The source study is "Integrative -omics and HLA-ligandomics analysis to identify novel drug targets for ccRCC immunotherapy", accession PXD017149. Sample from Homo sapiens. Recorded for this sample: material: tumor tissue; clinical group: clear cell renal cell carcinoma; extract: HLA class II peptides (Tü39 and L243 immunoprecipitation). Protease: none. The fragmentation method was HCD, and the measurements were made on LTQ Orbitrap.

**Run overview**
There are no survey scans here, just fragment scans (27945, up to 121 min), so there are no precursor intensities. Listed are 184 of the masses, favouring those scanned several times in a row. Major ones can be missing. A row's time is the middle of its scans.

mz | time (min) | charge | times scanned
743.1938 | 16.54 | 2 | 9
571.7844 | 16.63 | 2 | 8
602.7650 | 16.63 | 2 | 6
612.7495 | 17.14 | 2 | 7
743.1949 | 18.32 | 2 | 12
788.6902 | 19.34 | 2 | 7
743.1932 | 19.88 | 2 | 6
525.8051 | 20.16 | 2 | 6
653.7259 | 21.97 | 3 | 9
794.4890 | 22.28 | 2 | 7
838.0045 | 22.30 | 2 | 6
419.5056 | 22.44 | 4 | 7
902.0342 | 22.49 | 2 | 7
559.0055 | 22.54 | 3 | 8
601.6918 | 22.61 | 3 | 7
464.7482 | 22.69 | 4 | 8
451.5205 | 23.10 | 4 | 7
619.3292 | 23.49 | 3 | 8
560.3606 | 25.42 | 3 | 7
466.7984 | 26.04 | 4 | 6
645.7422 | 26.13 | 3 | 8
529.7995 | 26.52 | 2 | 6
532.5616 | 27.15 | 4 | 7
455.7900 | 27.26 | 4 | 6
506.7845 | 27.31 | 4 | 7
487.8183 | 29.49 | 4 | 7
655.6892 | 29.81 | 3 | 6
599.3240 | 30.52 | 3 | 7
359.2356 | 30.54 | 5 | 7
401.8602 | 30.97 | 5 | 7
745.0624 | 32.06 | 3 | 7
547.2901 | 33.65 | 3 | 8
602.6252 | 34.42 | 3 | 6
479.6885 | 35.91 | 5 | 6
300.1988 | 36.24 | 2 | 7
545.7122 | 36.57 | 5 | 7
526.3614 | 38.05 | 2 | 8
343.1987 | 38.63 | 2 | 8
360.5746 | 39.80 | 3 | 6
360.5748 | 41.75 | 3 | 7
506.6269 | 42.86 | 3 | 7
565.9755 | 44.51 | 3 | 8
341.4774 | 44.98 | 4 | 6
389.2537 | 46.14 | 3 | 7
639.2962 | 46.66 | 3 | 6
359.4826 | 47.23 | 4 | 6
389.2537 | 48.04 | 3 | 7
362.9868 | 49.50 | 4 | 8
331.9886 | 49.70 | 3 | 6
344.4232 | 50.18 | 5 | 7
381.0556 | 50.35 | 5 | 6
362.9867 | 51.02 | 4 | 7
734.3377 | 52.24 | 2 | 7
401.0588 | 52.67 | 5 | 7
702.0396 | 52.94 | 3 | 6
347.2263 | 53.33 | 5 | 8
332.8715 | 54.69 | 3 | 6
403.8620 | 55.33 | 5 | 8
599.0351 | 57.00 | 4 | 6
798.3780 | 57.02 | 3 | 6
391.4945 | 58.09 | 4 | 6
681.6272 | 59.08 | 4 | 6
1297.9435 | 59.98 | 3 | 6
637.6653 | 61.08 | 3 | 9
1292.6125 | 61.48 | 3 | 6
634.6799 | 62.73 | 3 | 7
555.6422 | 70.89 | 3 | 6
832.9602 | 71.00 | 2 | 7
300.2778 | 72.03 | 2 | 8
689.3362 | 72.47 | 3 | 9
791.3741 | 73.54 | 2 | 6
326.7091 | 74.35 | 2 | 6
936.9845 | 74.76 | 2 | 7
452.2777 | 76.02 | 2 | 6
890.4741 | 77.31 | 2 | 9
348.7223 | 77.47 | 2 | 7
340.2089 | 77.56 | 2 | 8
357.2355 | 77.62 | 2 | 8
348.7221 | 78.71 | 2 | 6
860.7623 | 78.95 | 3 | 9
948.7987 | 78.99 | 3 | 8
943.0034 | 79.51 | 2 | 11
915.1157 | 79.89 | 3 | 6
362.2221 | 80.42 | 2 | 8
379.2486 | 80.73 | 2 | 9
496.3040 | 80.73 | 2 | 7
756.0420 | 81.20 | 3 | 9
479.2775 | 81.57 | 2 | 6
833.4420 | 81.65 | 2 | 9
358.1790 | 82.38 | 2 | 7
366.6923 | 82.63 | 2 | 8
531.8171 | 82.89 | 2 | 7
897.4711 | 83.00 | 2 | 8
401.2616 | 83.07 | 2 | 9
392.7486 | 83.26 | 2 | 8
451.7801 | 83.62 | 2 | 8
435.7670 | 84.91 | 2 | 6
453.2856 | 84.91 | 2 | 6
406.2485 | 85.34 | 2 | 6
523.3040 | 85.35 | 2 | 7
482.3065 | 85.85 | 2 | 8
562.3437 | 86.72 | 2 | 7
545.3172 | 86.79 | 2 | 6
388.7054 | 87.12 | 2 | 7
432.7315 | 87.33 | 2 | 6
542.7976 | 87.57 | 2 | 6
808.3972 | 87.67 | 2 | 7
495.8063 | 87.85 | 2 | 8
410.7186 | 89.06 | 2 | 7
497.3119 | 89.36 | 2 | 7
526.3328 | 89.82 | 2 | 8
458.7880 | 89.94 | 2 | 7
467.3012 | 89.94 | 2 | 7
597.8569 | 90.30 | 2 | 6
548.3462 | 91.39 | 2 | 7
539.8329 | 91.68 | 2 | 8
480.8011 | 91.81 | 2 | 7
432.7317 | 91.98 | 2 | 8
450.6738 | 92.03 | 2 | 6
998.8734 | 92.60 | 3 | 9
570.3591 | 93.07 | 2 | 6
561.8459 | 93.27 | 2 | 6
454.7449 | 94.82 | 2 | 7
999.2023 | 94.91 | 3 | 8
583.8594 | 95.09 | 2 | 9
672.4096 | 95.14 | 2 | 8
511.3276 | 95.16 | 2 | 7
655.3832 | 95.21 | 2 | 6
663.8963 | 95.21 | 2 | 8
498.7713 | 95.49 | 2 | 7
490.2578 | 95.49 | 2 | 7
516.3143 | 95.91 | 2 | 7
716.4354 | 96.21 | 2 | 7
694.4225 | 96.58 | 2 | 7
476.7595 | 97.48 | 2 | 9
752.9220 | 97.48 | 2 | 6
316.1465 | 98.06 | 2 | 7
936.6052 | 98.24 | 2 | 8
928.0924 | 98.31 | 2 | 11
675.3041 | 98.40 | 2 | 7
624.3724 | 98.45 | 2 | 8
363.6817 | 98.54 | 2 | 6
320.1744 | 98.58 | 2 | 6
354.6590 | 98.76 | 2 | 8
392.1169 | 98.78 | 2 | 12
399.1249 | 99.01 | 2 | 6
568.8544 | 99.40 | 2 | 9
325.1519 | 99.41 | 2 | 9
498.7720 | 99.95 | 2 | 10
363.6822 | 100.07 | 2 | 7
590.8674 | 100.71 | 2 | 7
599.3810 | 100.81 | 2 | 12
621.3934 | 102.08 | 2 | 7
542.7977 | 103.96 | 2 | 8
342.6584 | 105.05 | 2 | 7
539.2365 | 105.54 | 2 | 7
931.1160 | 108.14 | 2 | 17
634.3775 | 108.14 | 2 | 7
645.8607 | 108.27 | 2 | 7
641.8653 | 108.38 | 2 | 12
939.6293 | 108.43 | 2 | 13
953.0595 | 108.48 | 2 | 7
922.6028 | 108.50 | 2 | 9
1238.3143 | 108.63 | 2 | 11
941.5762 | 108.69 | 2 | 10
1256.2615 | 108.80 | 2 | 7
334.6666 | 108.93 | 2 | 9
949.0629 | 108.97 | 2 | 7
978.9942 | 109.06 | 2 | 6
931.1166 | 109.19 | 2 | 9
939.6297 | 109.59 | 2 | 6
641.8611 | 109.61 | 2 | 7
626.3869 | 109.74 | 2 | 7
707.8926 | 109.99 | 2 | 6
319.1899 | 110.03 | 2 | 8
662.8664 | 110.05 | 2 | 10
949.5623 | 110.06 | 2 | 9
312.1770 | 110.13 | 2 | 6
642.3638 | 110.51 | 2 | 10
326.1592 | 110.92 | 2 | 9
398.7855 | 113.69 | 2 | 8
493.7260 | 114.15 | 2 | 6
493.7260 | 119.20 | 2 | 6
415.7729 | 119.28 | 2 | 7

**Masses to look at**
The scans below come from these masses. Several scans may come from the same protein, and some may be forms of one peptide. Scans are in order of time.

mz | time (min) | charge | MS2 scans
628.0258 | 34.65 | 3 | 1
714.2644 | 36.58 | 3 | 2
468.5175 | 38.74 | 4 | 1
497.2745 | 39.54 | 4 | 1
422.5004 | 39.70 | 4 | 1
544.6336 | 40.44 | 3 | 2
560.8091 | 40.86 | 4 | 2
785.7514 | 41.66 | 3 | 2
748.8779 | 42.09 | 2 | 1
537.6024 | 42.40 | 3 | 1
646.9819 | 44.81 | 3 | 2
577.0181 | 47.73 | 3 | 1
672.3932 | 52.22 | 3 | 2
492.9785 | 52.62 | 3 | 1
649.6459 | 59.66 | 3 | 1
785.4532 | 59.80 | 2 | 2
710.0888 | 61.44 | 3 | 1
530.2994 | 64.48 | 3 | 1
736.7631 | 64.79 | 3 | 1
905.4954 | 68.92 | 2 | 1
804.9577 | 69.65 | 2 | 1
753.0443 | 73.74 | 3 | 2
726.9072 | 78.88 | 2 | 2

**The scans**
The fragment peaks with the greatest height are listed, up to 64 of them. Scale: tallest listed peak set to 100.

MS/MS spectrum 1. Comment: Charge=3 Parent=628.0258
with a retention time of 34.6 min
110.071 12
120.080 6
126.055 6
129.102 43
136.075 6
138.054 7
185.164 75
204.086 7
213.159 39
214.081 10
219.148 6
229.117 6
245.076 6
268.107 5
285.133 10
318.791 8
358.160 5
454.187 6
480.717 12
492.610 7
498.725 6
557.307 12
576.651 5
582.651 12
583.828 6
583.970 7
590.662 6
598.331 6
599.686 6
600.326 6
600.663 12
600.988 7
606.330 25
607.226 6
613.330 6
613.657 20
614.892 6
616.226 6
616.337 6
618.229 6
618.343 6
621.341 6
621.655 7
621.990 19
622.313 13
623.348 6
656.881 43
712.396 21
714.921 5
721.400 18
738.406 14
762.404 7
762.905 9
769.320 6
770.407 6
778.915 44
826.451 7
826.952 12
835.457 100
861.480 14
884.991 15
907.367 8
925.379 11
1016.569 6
Fragment ions: y1-H2O (129.102) | a2 (185.164) | b2 (213.159) | int(ID) (229.117) | int(DE) (245.076) | int(IDE) (358.160) | y15³⁺ (557.307) | y12²⁺ (656.881) | y13-H2O²⁺ (712.396) | y13²⁺ (721.400) | b7 (738.406) | y14-NH3²⁺ (770.407) | y14²⁺ (778.915) | y15-H2O²⁺ (826.451) | y15-H2O²⁺ iso1 (826.952) | y15²⁺ (835.457) | y16²⁺ (884.991) | y9 (1016.569)
Top candidate: LVIDEPAKEKNEKGALK
Est. probability: 90%
Other contenders: none in contention

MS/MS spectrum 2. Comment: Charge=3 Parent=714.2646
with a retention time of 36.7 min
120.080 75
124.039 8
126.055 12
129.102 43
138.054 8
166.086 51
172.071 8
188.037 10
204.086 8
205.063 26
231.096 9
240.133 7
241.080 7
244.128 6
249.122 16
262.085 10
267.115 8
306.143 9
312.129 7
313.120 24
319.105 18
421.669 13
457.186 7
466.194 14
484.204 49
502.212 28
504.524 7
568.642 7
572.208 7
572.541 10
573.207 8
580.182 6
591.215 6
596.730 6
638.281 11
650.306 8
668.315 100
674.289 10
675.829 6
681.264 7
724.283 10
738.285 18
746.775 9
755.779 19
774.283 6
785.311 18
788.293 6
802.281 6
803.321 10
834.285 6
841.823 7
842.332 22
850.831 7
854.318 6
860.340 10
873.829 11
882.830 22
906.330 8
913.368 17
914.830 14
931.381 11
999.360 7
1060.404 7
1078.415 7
Fragment ions: no assignments
Top candidate: none found

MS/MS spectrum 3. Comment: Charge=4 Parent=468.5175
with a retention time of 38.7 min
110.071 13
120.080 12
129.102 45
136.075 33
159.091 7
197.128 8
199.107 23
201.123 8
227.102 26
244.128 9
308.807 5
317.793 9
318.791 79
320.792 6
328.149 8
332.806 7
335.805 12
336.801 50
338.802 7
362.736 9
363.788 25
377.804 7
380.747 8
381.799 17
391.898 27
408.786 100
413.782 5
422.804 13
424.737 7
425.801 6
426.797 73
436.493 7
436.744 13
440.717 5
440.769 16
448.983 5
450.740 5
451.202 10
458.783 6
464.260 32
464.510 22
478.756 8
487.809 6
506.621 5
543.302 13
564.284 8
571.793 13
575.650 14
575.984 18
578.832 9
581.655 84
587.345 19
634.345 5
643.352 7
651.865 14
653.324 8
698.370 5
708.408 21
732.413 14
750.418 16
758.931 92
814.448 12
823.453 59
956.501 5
Fragment ions: F immonium (120.080) | y2-NH3 (227.102) | y2 (244.128) | int(PET) (328.149) | y9³⁺ (391.898) | y14⁴⁺ (436.493) | y14⁴⁺ iso1 (436.744) | p-NH3⁴⁺ (464.260) | p-NH3⁴⁺ iso1 (464.510) | y9-NH3²⁺ (578.832) | y14³⁺ (581.655) | y9²⁺ (587.345) | y10-NH3²⁺ (643.352) | y10²⁺ (651.865) | b6 (698.370) | y11²⁺ (708.408) | b12²⁺ (750.418) | y12²⁺ (758.931) | y13-H2O²⁺ (814.448) | y13²⁺ (823.453)
Top candidate: KPETIELRTFQRKPQ
Est. probability: 99%
Other contenders: none in contention

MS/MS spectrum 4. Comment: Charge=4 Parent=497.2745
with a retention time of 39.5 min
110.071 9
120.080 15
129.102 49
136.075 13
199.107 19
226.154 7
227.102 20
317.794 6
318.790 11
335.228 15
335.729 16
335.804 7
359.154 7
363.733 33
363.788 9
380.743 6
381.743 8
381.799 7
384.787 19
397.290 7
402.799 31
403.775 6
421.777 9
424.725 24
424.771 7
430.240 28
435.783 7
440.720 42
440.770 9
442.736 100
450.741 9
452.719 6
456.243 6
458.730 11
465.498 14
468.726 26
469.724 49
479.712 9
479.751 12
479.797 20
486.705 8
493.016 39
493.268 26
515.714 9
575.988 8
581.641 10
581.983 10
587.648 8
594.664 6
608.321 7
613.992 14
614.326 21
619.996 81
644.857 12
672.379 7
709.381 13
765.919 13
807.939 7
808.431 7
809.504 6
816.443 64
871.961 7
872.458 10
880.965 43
Compared with scan 3, this peptide measures about 115.03 Da heavier. Moved by the same mass, divided by the ion's charge: scan 3's y2 to 359.154 (y3 here), y9²⁺ to 644.857 (y10²⁺ here), y9³⁺ to 430.240 (y10³⁺ here), y10²⁺ to 709.381 (y11²⁺ here), y11²⁺ to 765.919 (y12²⁺ here).
Fragment ions: F immonium (120.080) | b2 (226.154) | y3 (359.154) | y10³⁺ (430.240) | y7-H2O²⁺ (450.741) | b4 (456.243) | p-NH3⁴⁺ (493.016) | p-NH3⁴⁺ iso1 (493.268) | y14³⁺ (587.648) | y15³⁺ (619.996) | y10²⁺ (644.857) | y11²⁺ (709.381) | y12²⁺ (765.919) | y13²⁺ (816.443) | y14-H2O²⁺ (871.961) | y14-NH3²⁺ (872.458) | y14²⁺ (880.965)
Top candidate: KPETIELRTFQRKPQD
Est. probability: 99%
Other contenders: none in contention

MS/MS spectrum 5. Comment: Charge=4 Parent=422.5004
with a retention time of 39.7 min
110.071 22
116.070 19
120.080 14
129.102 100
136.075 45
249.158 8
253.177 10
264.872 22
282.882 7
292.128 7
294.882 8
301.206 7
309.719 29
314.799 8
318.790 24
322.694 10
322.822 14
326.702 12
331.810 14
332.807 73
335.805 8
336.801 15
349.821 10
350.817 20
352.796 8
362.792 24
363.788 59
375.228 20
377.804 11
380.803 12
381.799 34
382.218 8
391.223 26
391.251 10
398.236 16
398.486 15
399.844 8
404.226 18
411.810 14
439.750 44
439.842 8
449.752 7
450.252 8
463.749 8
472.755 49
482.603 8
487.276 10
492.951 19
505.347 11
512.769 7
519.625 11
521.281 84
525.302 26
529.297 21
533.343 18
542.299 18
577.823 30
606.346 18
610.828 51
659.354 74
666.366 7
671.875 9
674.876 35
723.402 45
Fragment ions: H immonium (110.071) | y1 (116.070) | Y immonium (136.075) | y6²⁺ (375.228) | y7²⁺ (439.750) | y11³⁺ (482.603) | a4 (505.347) | y8-NH3²⁺ (512.769) | y8²⁺ (521.281) | y12³⁺ (525.302) | b4 (533.343) | y9²⁺ (577.823) | y10²⁺ (659.354) | y11²⁺ (723.402)
Top candidate: LKKYLYEIARRHP
Est. probability: 99%
Other contenders: none in contention

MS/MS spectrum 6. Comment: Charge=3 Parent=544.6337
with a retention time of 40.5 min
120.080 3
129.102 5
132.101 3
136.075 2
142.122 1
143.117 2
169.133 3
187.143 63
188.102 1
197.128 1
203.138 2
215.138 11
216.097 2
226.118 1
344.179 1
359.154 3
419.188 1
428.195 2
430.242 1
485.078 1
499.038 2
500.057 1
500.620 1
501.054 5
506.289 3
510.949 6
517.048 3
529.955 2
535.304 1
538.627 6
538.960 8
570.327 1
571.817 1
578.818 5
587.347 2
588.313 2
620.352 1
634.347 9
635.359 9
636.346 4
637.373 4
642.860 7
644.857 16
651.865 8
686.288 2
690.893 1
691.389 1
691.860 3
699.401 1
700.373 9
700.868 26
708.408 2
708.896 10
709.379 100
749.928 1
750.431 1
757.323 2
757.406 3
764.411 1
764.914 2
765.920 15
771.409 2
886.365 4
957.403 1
Relative to scan 4, this peptide measures about 354.19 Da lighter. Shared peaks include scan 4's y3, y10²⁺, y10³⁺, y11²⁺ and y12²⁺.
Fragment ions: F immonium (120.080) | a2 (187.143) | b2-H2O (197.128) | b2 (215.138) | int(PQ) (226.118) | b3 (344.179) | y3 (359.154) | y10³⁺ (430.242) | y12³⁺ (510.949) | p-H2O³⁺ (538.627) | p-NH3³⁺ (538.960) | y9²⁺ (588.313) | y10-NH3²⁺ (636.346) | b10²⁺ (637.373) | y10²⁺ (644.857) | y11-H2O²⁺ (700.373) | y11-NH3²⁺ (700.868) | y11²⁺ (709.379) | b12²⁺ (749.928) | b12²⁺ iso1 (750.431) | y12-NH3²⁺ (757.406) | y12²⁺ (765.920) | y6 (771.409)
Top candidate: TIELRTFQRKPQD
Est. probability: 99%
Other contenders: none in contention

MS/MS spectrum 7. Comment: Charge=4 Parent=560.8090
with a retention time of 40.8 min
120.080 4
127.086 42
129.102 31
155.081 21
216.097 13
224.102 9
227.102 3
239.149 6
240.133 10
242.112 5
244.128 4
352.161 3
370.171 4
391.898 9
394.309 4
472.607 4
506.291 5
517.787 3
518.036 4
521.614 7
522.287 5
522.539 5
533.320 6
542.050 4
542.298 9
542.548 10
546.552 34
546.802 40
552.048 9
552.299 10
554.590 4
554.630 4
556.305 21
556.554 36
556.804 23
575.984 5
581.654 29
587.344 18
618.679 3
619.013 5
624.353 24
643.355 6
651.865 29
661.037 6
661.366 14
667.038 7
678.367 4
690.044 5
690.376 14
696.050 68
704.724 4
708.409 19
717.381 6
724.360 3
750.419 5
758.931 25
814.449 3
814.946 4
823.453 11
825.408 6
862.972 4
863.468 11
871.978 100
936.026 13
Against scan 3, the neutral mass is about 369.17 Da heavier. The peaks in common include that scan's y2, y9²⁺, y9³⁺, y10²⁺, y11²⁺, y12²⁺, y13²⁺ and y14³⁺.
Fragment ions: F immonium (120.080) | a2 (127.086) | b2 (155.081) | int(SQ) (216.097) | b3-H2O (224.102) | y2-NH3 (227.102) | b3 (242.112) | y2 (244.128) | b4-H2O (352.161) | b4 (370.171) | y9³⁺ (391.898) | y11³⁺ (472.607) | y12³⁺ (506.291) | y8-NH3²⁺ (522.287) | y18⁴⁺ (546.552) | y18⁴⁺ iso1 (546.802) | p-H2O⁴⁺ (556.305) | p-NH3⁴⁺ (556.554) | p-NH3⁴⁺ iso1 (556.804) | y14³⁺ (581.654) | y9²⁺ (587.344) | y15³⁺ (624.353) | y10-NH3²⁺ (643.355) | y10²⁺ (651.865) | y16³⁺ (667.038) | y17³⁺ (696.050) | y11²⁺ (708.409) | b7 (724.360) | y12-NH3²⁺ (750.419) | y12²⁺ (758.931) | y13-H2O²⁺ (814.449) | y13-NH3²⁺ (814.946) | y13²⁺ (823.453) | b8 (825.408) | y14-H2O²⁺ (862.972) | y14-NH3²⁺ (863.468) | y14²⁺ (871.978) | y15²⁺ (936.026)
Top candidate: GPSQKPETIELRTFQRKPQ
Est. probability: 99%
Other contenders: none in contention

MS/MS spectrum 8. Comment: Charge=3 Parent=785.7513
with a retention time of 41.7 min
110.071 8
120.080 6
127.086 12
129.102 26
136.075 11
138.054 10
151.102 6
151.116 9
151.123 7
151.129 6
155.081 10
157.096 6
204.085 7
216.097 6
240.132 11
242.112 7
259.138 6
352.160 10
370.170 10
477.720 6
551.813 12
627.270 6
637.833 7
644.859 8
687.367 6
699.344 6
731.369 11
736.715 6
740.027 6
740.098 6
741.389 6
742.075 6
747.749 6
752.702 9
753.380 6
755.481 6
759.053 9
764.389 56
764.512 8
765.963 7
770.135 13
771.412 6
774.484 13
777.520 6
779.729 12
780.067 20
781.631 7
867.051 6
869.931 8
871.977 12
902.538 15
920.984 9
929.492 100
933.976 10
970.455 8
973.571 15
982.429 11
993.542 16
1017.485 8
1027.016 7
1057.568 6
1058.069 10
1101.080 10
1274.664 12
Compared with scan 7, the neutral mass is about 115.03 Da heavier. Recurring here: that scan's b2, b3 and b4. Moved by the same mass, divided by the ion's charge: scan 7's y9²⁺ to 644.859 (y10²⁺ here), y14²⁺ to 929.492 (y15²⁺ here), y15²⁺ to 993.542 (y16²⁺ here).
Fragment ions: F immonium (120.080) | a2 (127.086) | b2 (155.081) | b3 (242.112) | b4-H2O (352.160) | b4 (370.170) | y10²⁺ (644.859) | y6 (771.412) | p-NH3³⁺ (780.067) | y15-NH3²⁺ (920.984) | y15²⁺ (929.492) | y16²⁺ (993.542) | y17²⁺ (1057.568) | y17²⁺ iso1 (1058.069) | y18²⁺ (1101.080)
Top candidate: GPSQKPETIELRTFQRKPQD
Est. probability: 90%
Other contenders: none in contention

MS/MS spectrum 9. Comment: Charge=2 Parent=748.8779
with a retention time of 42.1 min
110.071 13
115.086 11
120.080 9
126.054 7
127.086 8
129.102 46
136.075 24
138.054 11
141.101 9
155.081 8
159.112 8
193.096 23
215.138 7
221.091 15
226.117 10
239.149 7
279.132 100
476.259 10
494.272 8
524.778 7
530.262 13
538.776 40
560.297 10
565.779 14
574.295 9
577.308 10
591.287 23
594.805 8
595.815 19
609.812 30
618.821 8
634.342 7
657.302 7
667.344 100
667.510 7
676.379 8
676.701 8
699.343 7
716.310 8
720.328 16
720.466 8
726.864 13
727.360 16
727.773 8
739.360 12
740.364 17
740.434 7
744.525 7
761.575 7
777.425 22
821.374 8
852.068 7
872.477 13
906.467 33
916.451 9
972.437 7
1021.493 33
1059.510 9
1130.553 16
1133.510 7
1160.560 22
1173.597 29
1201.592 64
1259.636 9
Fragment ions: Y immonium (136.075) | a2 (193.096) | b2 (221.091) | y2 (279.132) | b4 (476.259) | b9-NH3²⁺ (530.262) | b9²⁺ (538.776) | b10-NH3²⁺ (565.779) | b10²⁺ (574.295) | y5 (577.308) | b5 (591.287) | b11²⁺ (609.812) | y6 (676.379) | b6 (720.328) | p-NH3²⁺ (740.364) | y7 (777.425) | b7 (821.374) | y8 (906.467) | y9 (1021.493) | b9-NH3 (1059.510) | b10-NH3 (1130.553) | y10-NH3 (1160.560) | b11-NH3 (1201.592) | y11-NH3 (1259.636)
Top candidate: GYVRDETVRAAPY
Est. probability: 99%
Other contenders: none in contention

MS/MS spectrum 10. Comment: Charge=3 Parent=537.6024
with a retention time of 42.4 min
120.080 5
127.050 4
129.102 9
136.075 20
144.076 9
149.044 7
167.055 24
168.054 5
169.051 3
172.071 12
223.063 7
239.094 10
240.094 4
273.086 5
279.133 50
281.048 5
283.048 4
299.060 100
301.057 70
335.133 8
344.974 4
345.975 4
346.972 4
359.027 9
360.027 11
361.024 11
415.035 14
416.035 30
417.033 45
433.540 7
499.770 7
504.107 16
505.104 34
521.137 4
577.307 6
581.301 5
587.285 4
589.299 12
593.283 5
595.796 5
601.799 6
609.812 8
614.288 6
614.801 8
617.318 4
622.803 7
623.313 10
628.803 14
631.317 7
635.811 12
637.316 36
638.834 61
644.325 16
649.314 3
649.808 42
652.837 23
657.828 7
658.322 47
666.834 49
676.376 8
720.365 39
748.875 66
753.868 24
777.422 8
Relative to scan 9, the neutral mass is about 114.04 Da heavier. The peaks in common include that scan's y2, y5, y6 and y7. Shifted by that mass, divided by the ion's charge: scan 9's b2 to 335.133 (b3 here), b9²⁺ to 595.796 (b10²⁺ here), b10²⁺ to 631.317 (b11²⁺ here), b11²⁺ to 666.834 (b12²⁺ here).
Fragment ions: Y immonium (136.075) | a2 (144.076) | b2 (172.071) | y2 (279.133) | b3 (335.133) | y5 (577.307) | b10-NH3²⁺ (587.285) | y10²⁺ (589.299) | b10²⁺ (595.796) | b11-NH3²⁺ (622.803) | b11²⁺ (631.317) | y11²⁺ (638.834) | b12-H2O²⁺ (657.828) | b12-NH3²⁺ (658.322) | b12²⁺ (666.834) | y6 (676.376) | y12²⁺ (720.365) | y13²⁺ (748.875) | y7 (777.422)
Top candidate: NGYVRDETVRAAPY
Est. probability: 99%
Other contenders: none in contention

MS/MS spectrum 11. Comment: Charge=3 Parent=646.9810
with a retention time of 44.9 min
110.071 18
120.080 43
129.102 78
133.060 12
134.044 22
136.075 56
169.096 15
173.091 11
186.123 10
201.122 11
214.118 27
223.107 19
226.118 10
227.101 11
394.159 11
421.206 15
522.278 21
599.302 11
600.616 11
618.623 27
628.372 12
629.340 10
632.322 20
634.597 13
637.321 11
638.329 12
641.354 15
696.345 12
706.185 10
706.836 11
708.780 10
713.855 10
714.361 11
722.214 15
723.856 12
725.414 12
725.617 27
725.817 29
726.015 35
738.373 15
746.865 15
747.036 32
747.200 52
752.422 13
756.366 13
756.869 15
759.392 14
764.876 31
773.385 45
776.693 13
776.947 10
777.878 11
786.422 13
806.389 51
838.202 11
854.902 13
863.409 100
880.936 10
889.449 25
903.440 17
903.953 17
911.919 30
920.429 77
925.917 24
Fragment ions: y1 (134.044) | Y immonium (136.075) | a2 (186.123) | b2 (214.118) | y3 (394.159) | y12²⁺ (696.345) | b14-NH3²⁺ (764.876) | b14²⁺ (773.385) | y13²⁺ (777.878) | y14²⁺ (806.389) | y15-NH3²⁺ (854.902) | y15²⁺ (863.409) | b16²⁺ (903.440) | y16-NH3²⁺ (911.919) | y16²⁺ (920.429)
Top candidate: VNNGYVRDETVRAAPYD
Est. probability: 90%
Other contenders: none in contention

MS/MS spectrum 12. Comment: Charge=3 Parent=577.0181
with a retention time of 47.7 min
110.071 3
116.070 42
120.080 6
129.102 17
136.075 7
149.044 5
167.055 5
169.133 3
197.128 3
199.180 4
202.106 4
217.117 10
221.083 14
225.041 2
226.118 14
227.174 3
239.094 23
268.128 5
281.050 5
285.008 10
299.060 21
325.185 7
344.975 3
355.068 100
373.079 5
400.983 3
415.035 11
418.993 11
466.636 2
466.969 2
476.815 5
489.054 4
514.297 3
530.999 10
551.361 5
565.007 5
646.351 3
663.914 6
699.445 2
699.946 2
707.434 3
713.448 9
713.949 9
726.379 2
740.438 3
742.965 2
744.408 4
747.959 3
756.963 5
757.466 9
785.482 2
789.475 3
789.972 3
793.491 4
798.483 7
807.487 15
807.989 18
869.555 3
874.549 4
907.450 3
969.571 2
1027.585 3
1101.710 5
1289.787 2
Fragment ions: y1 (116.070) | Y immonium (136.075) | a2 (199.180) | y2 (217.117) | b2 (227.174) | int(VPQ) (325.185) | b9²⁺ (551.361) | b11²⁺ (663.914) | b12²⁺ (713.448) | b12²⁺ iso1 (713.949) | b13-H2O²⁺ (747.959) | b13²⁺ (756.963) | b13²⁺ iso1 (757.466) | b14-H2O²⁺ (798.483) | b14²⁺ (807.487) | b14²⁺ iso1 (807.989) | b7 (874.549) | b9 (1101.710)
Top candidate: LLVRYTKKVPQVSTP
Est. probability: 99%
Other contenders: none in contention

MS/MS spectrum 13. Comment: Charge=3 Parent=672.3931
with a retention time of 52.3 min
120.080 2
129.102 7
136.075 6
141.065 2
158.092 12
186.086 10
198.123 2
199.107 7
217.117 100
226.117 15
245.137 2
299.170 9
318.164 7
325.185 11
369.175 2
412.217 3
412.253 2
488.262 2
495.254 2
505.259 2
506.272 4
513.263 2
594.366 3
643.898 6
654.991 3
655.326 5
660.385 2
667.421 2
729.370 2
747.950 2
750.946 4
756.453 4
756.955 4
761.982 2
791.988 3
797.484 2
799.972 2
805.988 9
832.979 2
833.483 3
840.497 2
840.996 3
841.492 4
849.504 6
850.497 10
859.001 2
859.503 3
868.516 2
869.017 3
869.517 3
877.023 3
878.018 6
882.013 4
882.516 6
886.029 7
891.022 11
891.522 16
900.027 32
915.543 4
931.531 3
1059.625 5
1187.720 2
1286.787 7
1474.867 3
Fragment ions: Y immonium (136.075) | a2 (158.092) | b2 (186.086) | int(PQ-CO) (198.123) | y2-H2O (199.107) | y2 (217.117) | int(PQ) (226.117) | b3 (299.170) | y3 (318.164) | int(VPQ) (325.185) | int(PQVS) (412.217) | b4 (412.253) | int(PQVST) (513.263) | b10²⁺ (594.366) | b11²⁺ (643.898) | b6 (667.421) | y7 (729.370) | b13²⁺ (756.453) | b13²⁺ iso1 (756.955) | b14²⁺ (805.988) | b15-H2O²⁺ (840.497) | b15-NH3²⁺ (840.996) | b15-NH3²⁺ iso1 (841.492) | b15²⁺ (849.504) | y15²⁺ (859.001) | y15²⁺ iso1 (859.503) | b16-H2O²⁺ (891.022) | b16-H2O²⁺ iso1 (891.522) | b16²⁺ (900.027) | y16²⁺ (915.543) | b8 (931.531) | b9 (1059.625) | b10 (1187.720) | b11 (1286.787)
Top candidate: NALLVRYTKKVPQVSTPT
Est. probability: 99%
Other contenders: none in contention

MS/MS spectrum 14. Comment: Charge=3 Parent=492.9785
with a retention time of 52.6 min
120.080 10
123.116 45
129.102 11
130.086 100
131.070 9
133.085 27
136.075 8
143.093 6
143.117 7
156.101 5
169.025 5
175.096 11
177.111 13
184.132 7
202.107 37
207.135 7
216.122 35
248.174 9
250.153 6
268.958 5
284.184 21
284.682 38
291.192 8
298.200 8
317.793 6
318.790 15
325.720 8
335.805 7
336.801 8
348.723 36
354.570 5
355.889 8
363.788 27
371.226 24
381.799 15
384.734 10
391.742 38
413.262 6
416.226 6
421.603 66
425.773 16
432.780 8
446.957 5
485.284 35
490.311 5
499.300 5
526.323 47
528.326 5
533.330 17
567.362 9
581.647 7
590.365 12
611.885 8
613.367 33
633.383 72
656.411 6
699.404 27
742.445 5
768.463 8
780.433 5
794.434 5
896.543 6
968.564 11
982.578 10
Fragment ions: no assignments
Top candidate: unknown

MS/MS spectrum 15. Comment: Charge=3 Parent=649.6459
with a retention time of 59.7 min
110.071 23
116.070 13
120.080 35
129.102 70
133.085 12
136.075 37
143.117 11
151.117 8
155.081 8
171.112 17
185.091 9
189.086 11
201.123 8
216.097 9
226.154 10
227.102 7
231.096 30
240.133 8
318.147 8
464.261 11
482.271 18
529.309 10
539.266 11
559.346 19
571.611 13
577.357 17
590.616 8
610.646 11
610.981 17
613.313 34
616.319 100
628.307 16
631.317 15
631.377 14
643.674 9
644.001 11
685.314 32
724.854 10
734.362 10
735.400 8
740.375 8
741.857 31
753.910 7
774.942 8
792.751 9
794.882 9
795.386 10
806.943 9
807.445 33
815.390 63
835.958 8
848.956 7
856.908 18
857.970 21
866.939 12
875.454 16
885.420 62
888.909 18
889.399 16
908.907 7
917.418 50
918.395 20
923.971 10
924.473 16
Fragment ions: H immonium (110.071) | F immonium (120.080) | Y immonium (136.075) | a2 (143.117) | b2 (171.112) | b3 (318.147) | y8²⁺ (539.266) | p-CH4SO³⁺ (628.307) | y10²⁺ (685.314) | y11²⁺ (741.857) | y12²⁺ (815.390) | y13-CH4SO²⁺ (856.908) | y14-CH4SO²⁺ (885.420) | y13²⁺ (888.909) | y14-NH3²⁺ (908.907) | y14²⁺ (917.418)
Top candidate: LGM[Oxidation]FLYEYARRHPDY
Est. probability: 90%
Other contenders: none in contention

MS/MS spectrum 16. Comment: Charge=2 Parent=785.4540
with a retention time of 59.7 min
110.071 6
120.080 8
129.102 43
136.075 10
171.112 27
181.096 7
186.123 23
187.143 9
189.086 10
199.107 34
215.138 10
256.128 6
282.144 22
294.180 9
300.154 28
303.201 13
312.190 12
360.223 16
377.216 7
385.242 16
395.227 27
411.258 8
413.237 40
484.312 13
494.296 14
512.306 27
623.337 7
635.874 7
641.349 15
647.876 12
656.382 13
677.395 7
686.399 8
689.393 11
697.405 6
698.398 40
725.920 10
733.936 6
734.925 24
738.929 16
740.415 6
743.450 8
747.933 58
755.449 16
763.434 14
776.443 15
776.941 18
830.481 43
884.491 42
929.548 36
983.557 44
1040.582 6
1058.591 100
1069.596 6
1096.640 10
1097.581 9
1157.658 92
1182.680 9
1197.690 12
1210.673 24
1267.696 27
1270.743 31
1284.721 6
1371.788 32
Fragment ions: a2 (171.112) | b2-H2O (181.096) | int(GK) (186.123) | int(TL-CO) (187.143) | b2 (199.107) | int(TL) (215.138) | b3-H2O (282.144) | int(PTL-H2O) (294.180) | b3 (300.154) | y3 (303.201) | int(PTL) (312.190) | y4 (360.223) | a4 (385.242) | b4-H2O (395.227) | int(PTLV) (411.258) | b4 (413.237) | a5 (484.312) | b5-H2O (494.296) | b5 (512.306) | b6-H2O (623.337) | y12²⁺ (635.874) | b6 (641.349) | y13-H2O²⁺ (677.395) | y13²⁺ (686.399) | b13-H2O²⁺ (689.393) | b13²⁺ (698.398) | y14-H2O²⁺ (725.920) | y14²⁺ (734.925) | b14-H2O²⁺ (738.929) | b7 (740.415) | y7 (743.450) | b14²⁺ (747.933) | p-H2O²⁺ (776.443) | p-NH3²⁺ (776.941) | y8 (830.481) | y9 (929.548) | b9 (983.557) | y10-H2O (1040.582) | y10 (1058.591) | a10 (1069.596) | b10 (1097.581) | y11 (1157.658) | a11 (1182.680) | b11 (1210.673) | b12 (1267.696) | y12 (1270.743) | y13 (1371.788)
Top candidate: TPTLVEVSRNLGKVG
Est. probability: 99%
Other contenders: none in contention

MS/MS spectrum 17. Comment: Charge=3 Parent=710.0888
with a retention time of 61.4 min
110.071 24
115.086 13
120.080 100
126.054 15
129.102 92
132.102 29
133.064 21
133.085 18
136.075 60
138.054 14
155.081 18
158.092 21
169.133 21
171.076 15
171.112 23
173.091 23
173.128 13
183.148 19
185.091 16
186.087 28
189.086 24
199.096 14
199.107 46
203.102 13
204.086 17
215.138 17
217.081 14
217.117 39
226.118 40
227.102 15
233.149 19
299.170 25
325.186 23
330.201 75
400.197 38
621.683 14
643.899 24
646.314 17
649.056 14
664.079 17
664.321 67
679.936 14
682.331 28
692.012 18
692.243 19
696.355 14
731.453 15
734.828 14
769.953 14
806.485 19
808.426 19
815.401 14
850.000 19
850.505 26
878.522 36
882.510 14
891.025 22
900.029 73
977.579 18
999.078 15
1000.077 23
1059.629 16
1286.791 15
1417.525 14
Compared with scan 13, the neutral mass is about 113.09 Da heavier. The peaks in common include scan 13's b2, b3, b9, b11, b11²⁺ and b16²⁺. Moved by the same mass: scan 13's y2 to 330.201 (y3 here).
Fragment ions: y1 (132.102) | Y immonium (136.075) | a2 (158.092) | b2 (186.087) | y2-H2O (215.138) | y2 (233.149) | b3 (299.170) | int(VPQ) (325.186) | y3 (330.201) | b11²⁺ (643.899) | y15-H2O²⁺ (850.000) | y15-H2O²⁺ iso1 (850.505) | b16-H2O²⁺ (891.025) | b16²⁺ (900.029) | b18²⁺ (999.078) | b9 (1059.629) | b11 (1286.791)
Top candidate: NALLVRYTKKVPQVSTPTL
Est. probability: 90%
Other contenders: none in contention

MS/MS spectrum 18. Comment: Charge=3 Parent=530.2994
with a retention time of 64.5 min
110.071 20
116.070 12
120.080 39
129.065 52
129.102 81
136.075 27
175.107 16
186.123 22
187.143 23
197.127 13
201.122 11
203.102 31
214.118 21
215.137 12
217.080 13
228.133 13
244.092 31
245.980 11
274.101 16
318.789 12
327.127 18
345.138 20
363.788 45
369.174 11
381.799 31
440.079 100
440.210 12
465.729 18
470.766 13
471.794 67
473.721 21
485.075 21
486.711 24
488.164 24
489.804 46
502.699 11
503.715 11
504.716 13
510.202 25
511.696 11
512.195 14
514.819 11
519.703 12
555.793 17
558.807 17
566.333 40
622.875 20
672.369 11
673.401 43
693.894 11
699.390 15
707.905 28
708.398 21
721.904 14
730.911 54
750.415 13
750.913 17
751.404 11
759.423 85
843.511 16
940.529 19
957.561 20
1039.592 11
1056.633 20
Fragment ions: F immonium (120.080) | b2 (129.065) | y2 (175.107) | b3 (244.092) | int(GDT) (274.101) | b4-H2O (327.127) | b4 (345.138) | b5-H2O (440.210) | y10²⁺ (566.333) | y11²⁺ (622.875) | y12²⁺ (673.401) | y13-H2O²⁺ (721.904) | y13²⁺ (730.911) | y14-H2O²⁺ (750.415) | y14-NH3²⁺ (750.913) | y14²⁺ (759.423)
Top candidate: AGDTIFNRAKLLNVG
Est. probability: 90%
Other contenders: none in contention

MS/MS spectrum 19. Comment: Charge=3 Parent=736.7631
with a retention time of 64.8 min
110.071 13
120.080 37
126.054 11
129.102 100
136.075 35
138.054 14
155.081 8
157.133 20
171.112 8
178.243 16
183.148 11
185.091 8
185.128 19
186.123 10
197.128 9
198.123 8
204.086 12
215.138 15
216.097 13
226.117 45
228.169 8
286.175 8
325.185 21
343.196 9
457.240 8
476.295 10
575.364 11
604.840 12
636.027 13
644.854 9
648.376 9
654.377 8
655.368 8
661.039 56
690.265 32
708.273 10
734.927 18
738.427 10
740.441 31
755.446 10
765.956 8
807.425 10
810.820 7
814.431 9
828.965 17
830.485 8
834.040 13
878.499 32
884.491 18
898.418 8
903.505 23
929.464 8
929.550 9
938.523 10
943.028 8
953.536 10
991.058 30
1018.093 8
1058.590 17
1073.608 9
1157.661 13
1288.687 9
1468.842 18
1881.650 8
Relative to scan 16, the neutral mass is about 638.37 Da heavier. The peaks in common include scan 16's y8, y9, y10, y11 and y14²⁺. Moved by the same mass: scan 16's b3 to 938.523 (b9 here).
Fragment ions: b2 (228.169) | y3-NH3 (286.175) | int(VPQ) (325.185) | y4-NH3 (343.196) | y19³⁺ (661.039) | y14²⁺ (734.927) | y16²⁺ (828.965) | y8 (830.485) | y17²⁺ (878.499) | y9 (929.550) | b9 (938.523) | b18²⁺ (953.536) | y19²⁺ (991.058) | y10 (1058.590) | y11 (1157.661) | y14 (1468.842)
Top candidate: KVPQVSTPTLVEVSRNLGKVG
Est. probability: 99%
Other contenders: none in contention

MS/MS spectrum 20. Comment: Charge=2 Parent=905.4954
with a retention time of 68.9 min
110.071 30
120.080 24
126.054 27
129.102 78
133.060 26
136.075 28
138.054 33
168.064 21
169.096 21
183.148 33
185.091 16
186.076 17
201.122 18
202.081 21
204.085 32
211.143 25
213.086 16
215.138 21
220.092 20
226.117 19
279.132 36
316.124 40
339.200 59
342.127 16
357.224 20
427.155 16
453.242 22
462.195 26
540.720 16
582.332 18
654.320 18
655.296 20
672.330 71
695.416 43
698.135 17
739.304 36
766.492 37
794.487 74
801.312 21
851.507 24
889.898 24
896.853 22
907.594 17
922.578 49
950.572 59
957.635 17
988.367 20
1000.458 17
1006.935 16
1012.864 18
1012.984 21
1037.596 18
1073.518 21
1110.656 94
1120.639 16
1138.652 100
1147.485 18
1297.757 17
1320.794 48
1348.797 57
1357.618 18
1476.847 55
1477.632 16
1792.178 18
Fragment ions: y1 (133.060) | y2-H2O (202.081) | y2 (220.092) | y4-H2O (316.124) | int(LPQ) (339.200) | b3 (357.224) | int(PLQGG) (453.242) | y5 (462.195) | b5 (582.332) | y7-H2O (654.320) | y7-NH3 (655.296) | y7 (672.330) | b6 (695.416) | a7 (766.492) | b7 (794.487) | b8 (851.507) | a9 (922.578) | b9 (950.572) | b10 (1037.596) | a11 (1110.656) | b11-H2O (1120.639) | b11 (1138.652) | a13 (1320.794) | b13 (1348.797) | b14 (1476.847)
Top candidate: SRLPQLVGVSTPLQGGSN
Est. probability: 99%
Other contenders: none in contention

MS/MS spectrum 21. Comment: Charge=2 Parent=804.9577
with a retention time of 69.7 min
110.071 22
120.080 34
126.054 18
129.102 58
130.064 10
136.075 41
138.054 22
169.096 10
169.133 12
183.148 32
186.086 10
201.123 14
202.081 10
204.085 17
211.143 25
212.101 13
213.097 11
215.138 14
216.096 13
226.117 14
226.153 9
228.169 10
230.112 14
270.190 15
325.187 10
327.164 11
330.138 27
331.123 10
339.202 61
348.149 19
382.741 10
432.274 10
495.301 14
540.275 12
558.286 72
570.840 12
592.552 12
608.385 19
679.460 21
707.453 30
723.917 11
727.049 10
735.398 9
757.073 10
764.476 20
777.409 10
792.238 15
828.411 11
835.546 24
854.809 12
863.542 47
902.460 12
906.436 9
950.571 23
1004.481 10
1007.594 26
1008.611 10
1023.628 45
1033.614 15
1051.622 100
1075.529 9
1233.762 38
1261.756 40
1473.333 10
Fragment ions: y3-H2O (202.081) | b2 (270.190) | y4-H2O (330.138) | y4-NH3 (331.123) | int(LPQ) (339.202) | y4 (348.149) | b8²⁺ (432.274) | b4 (495.301) | y6-H2O (540.275) | y6 (558.286) | b5 (608.385) | a6 (679.460) | b6 (707.453) | b14²⁺ (723.917) | b7 (764.476) | y9-NH3 (828.411) | a8 (835.546) | b8 (863.542) | y10 (902.460) | b9 (950.571) | a10 (1023.628) | b10-H2O (1033.614) | b10 (1051.622) | a12 (1233.762) | b12 (1261.756)
Top candidate: RLPQLVGVSTPLQGGS
Est. probability: 99%
Other contenders: none in contention

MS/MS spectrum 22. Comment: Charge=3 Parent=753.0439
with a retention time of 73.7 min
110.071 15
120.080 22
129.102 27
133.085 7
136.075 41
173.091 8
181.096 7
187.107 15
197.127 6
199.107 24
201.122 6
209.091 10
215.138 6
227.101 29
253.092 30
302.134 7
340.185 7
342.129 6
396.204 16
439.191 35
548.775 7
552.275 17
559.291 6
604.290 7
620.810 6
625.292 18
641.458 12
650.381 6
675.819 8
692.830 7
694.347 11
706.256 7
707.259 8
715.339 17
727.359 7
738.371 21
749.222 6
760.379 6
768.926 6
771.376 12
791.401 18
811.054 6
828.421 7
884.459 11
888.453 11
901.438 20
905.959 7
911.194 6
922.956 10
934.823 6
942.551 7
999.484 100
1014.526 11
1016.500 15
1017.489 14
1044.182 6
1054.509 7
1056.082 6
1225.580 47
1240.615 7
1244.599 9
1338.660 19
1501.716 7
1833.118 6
Fragment ions: H immonium (110.071) | Y immonium (136.075) | y2 (187.107) | a2 (199.107) | int(LS) (201.122) | b2-H2O (209.091) | b2 (227.101) | int(HD) (253.092) | y3 (302.134) | int(PEL) (340.185) | int(DPE) (342.129) | y4 (439.191) | b10-H2O²⁺ (548.775) | b5-H2O (559.291) | y11²⁺ (620.810) | y6 (625.292) | int(PRPDLD) (694.347) | y7 (738.371) | b13²⁺ (760.379) | b7-H2O (771.376) | b8-H2O (884.459) | y8 (901.438) | b9-H2O (999.484) | y9 (1014.526) | b9 (1017.489) | b11-H2O (1225.580) | y11 (1240.615) | b12-H2O (1338.660) | b13-H2O (1501.716)
Top candidate: EPPPRPDLDPELYLSVHDPA
Est. probability: 90%
Other contenders: none in contention

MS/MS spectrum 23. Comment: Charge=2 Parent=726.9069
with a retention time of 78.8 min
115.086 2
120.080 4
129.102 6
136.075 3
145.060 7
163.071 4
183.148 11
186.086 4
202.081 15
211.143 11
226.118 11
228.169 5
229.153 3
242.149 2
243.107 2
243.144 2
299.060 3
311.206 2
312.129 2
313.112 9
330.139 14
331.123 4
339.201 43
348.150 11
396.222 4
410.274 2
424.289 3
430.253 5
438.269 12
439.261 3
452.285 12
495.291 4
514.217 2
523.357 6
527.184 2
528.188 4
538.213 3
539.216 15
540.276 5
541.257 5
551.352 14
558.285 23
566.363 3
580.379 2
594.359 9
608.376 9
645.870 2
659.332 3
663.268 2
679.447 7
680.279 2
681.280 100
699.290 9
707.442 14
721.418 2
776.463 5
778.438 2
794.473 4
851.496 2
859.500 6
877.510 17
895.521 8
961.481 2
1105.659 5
Compared with scan 21, the neutral mass is about 156.10 Da lighter. Recurring here: that scan's y4 and y6. Shifted by that mass: scan 21's b4 to 339.201 (b3 here), b5 to 452.285 (b4 here), b6 to 551.352 (b5 here), b7 to 608.376 (b6 here), b8 to 707.442 (b7 here).
Fragment ions: y2-H2O (145.060) | y2 (163.071) | a2 (183.148) | int(QG) (186.086) | y3-H2O (202.081) | b2 (211.143) | int(PQ) (226.118) | int(QL) (242.149) | int(QGG) (243.107) | a3 (311.206) | y4-H2O (330.139) | y4-NH3 (331.123) | b3 (339.201) | y4 (348.150) | int(PLQG) (396.222) | a4 (424.289) | int(PQLV) (438.269) | b4 (452.285) | int(PQLVG) (495.291) | a5 (523.357) | y6-H2O (540.276) | y6-NH3 (541.257) | b5 (551.352) | y6 (558.285) | a6 (580.379) | int(PQLVGV) (594.359) | b6 (608.376) | y7 (659.332) | a7 (679.447) | b7 (707.442) | b8-H2O (776.463) | b8 (794.473) | b9-H2O (877.510) | b9 (895.521) | b11 (1105.659)
Top candidate: LPQLVGVSTPLQGGS
Est. probability: 99%
Other contenders: none in contention

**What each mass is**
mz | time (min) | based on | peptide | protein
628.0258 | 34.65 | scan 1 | LVIDEPAKEKNEKGALK | HDGF
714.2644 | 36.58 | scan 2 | unknown | -
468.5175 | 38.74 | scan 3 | KPETIELRTFQRKPQ | THBS4
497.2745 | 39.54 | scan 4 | KPETIELRTFQRKPQD | THBS4
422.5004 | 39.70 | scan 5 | LKKYLYEIARRHP | ALB
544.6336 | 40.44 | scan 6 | TIELRTFQRKPQD | THBS4
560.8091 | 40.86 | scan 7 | GPSQKPETIELRTFQRKPQ | THBS4
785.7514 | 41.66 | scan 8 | GPSQKPETIELRTFQRKPQD | THBS4
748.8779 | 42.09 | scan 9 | GYVRDETVRAAPY | LCAT
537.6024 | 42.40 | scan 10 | NGYVRDETVRAAPY | LCAT
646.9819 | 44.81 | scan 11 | VNNGYVRDETVRAAPYD | LCAT
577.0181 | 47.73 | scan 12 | LLVRYTKKVPQVSTP | ALB
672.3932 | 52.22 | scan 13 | NALLVRYTKKVPQVSTPT | ALB
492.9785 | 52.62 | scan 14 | unknown | -
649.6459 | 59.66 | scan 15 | LGM[Oxidation]FLYEYARRHPDY | ALB
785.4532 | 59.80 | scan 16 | TPTLVEVSRNLGKVG | ALB
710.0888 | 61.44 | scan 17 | NALLVRYTKKVPQVSTPTL | ALB
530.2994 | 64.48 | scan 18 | AGDTIFNRAKLLNVG | B4GALT1
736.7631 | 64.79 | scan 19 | KVPQVSTPTLVEVSRNLGKVG | ALB
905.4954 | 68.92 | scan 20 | SRLPQLVGVSTPLQGGSN | B4GALT1
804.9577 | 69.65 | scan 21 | RLPQLVGVSTPLQGGS | B4GALT1
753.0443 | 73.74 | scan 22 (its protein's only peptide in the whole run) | EPPPRPDLDPELYLSVHDPA | TAPBP (rests on one peptide)
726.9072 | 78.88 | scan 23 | LPQLVGVSTPLQGGS | B4GALT1

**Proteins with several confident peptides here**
- Scans 3, 4, 6, 7 and 8: 5 peptides of Thrombospondin-4 (THBS4, P35443). These scans cover residues 162-181 of its 961 residues.
- Scans 5, 12, 13, 15, 16, 17 and 19: 7 peptides of Albumin (ALB, P02768). These scans cover residues 159-171, 351-365 and 429-458 of its 609 residues.
- Scans 9, 10 and 11: 3 peptides of Phosphatidylcholine-sterol acyltransferase (LCAT, P04180). These scans cover residues 153-169 of its 440 residues.
- Scans 18, 20, 21 and 23: 4 peptides of Beta-1,4-galactosyltransferase 1 (B4GALT1, P15291). These scans cover residues 48-65 and 217-231 of its 398 residues.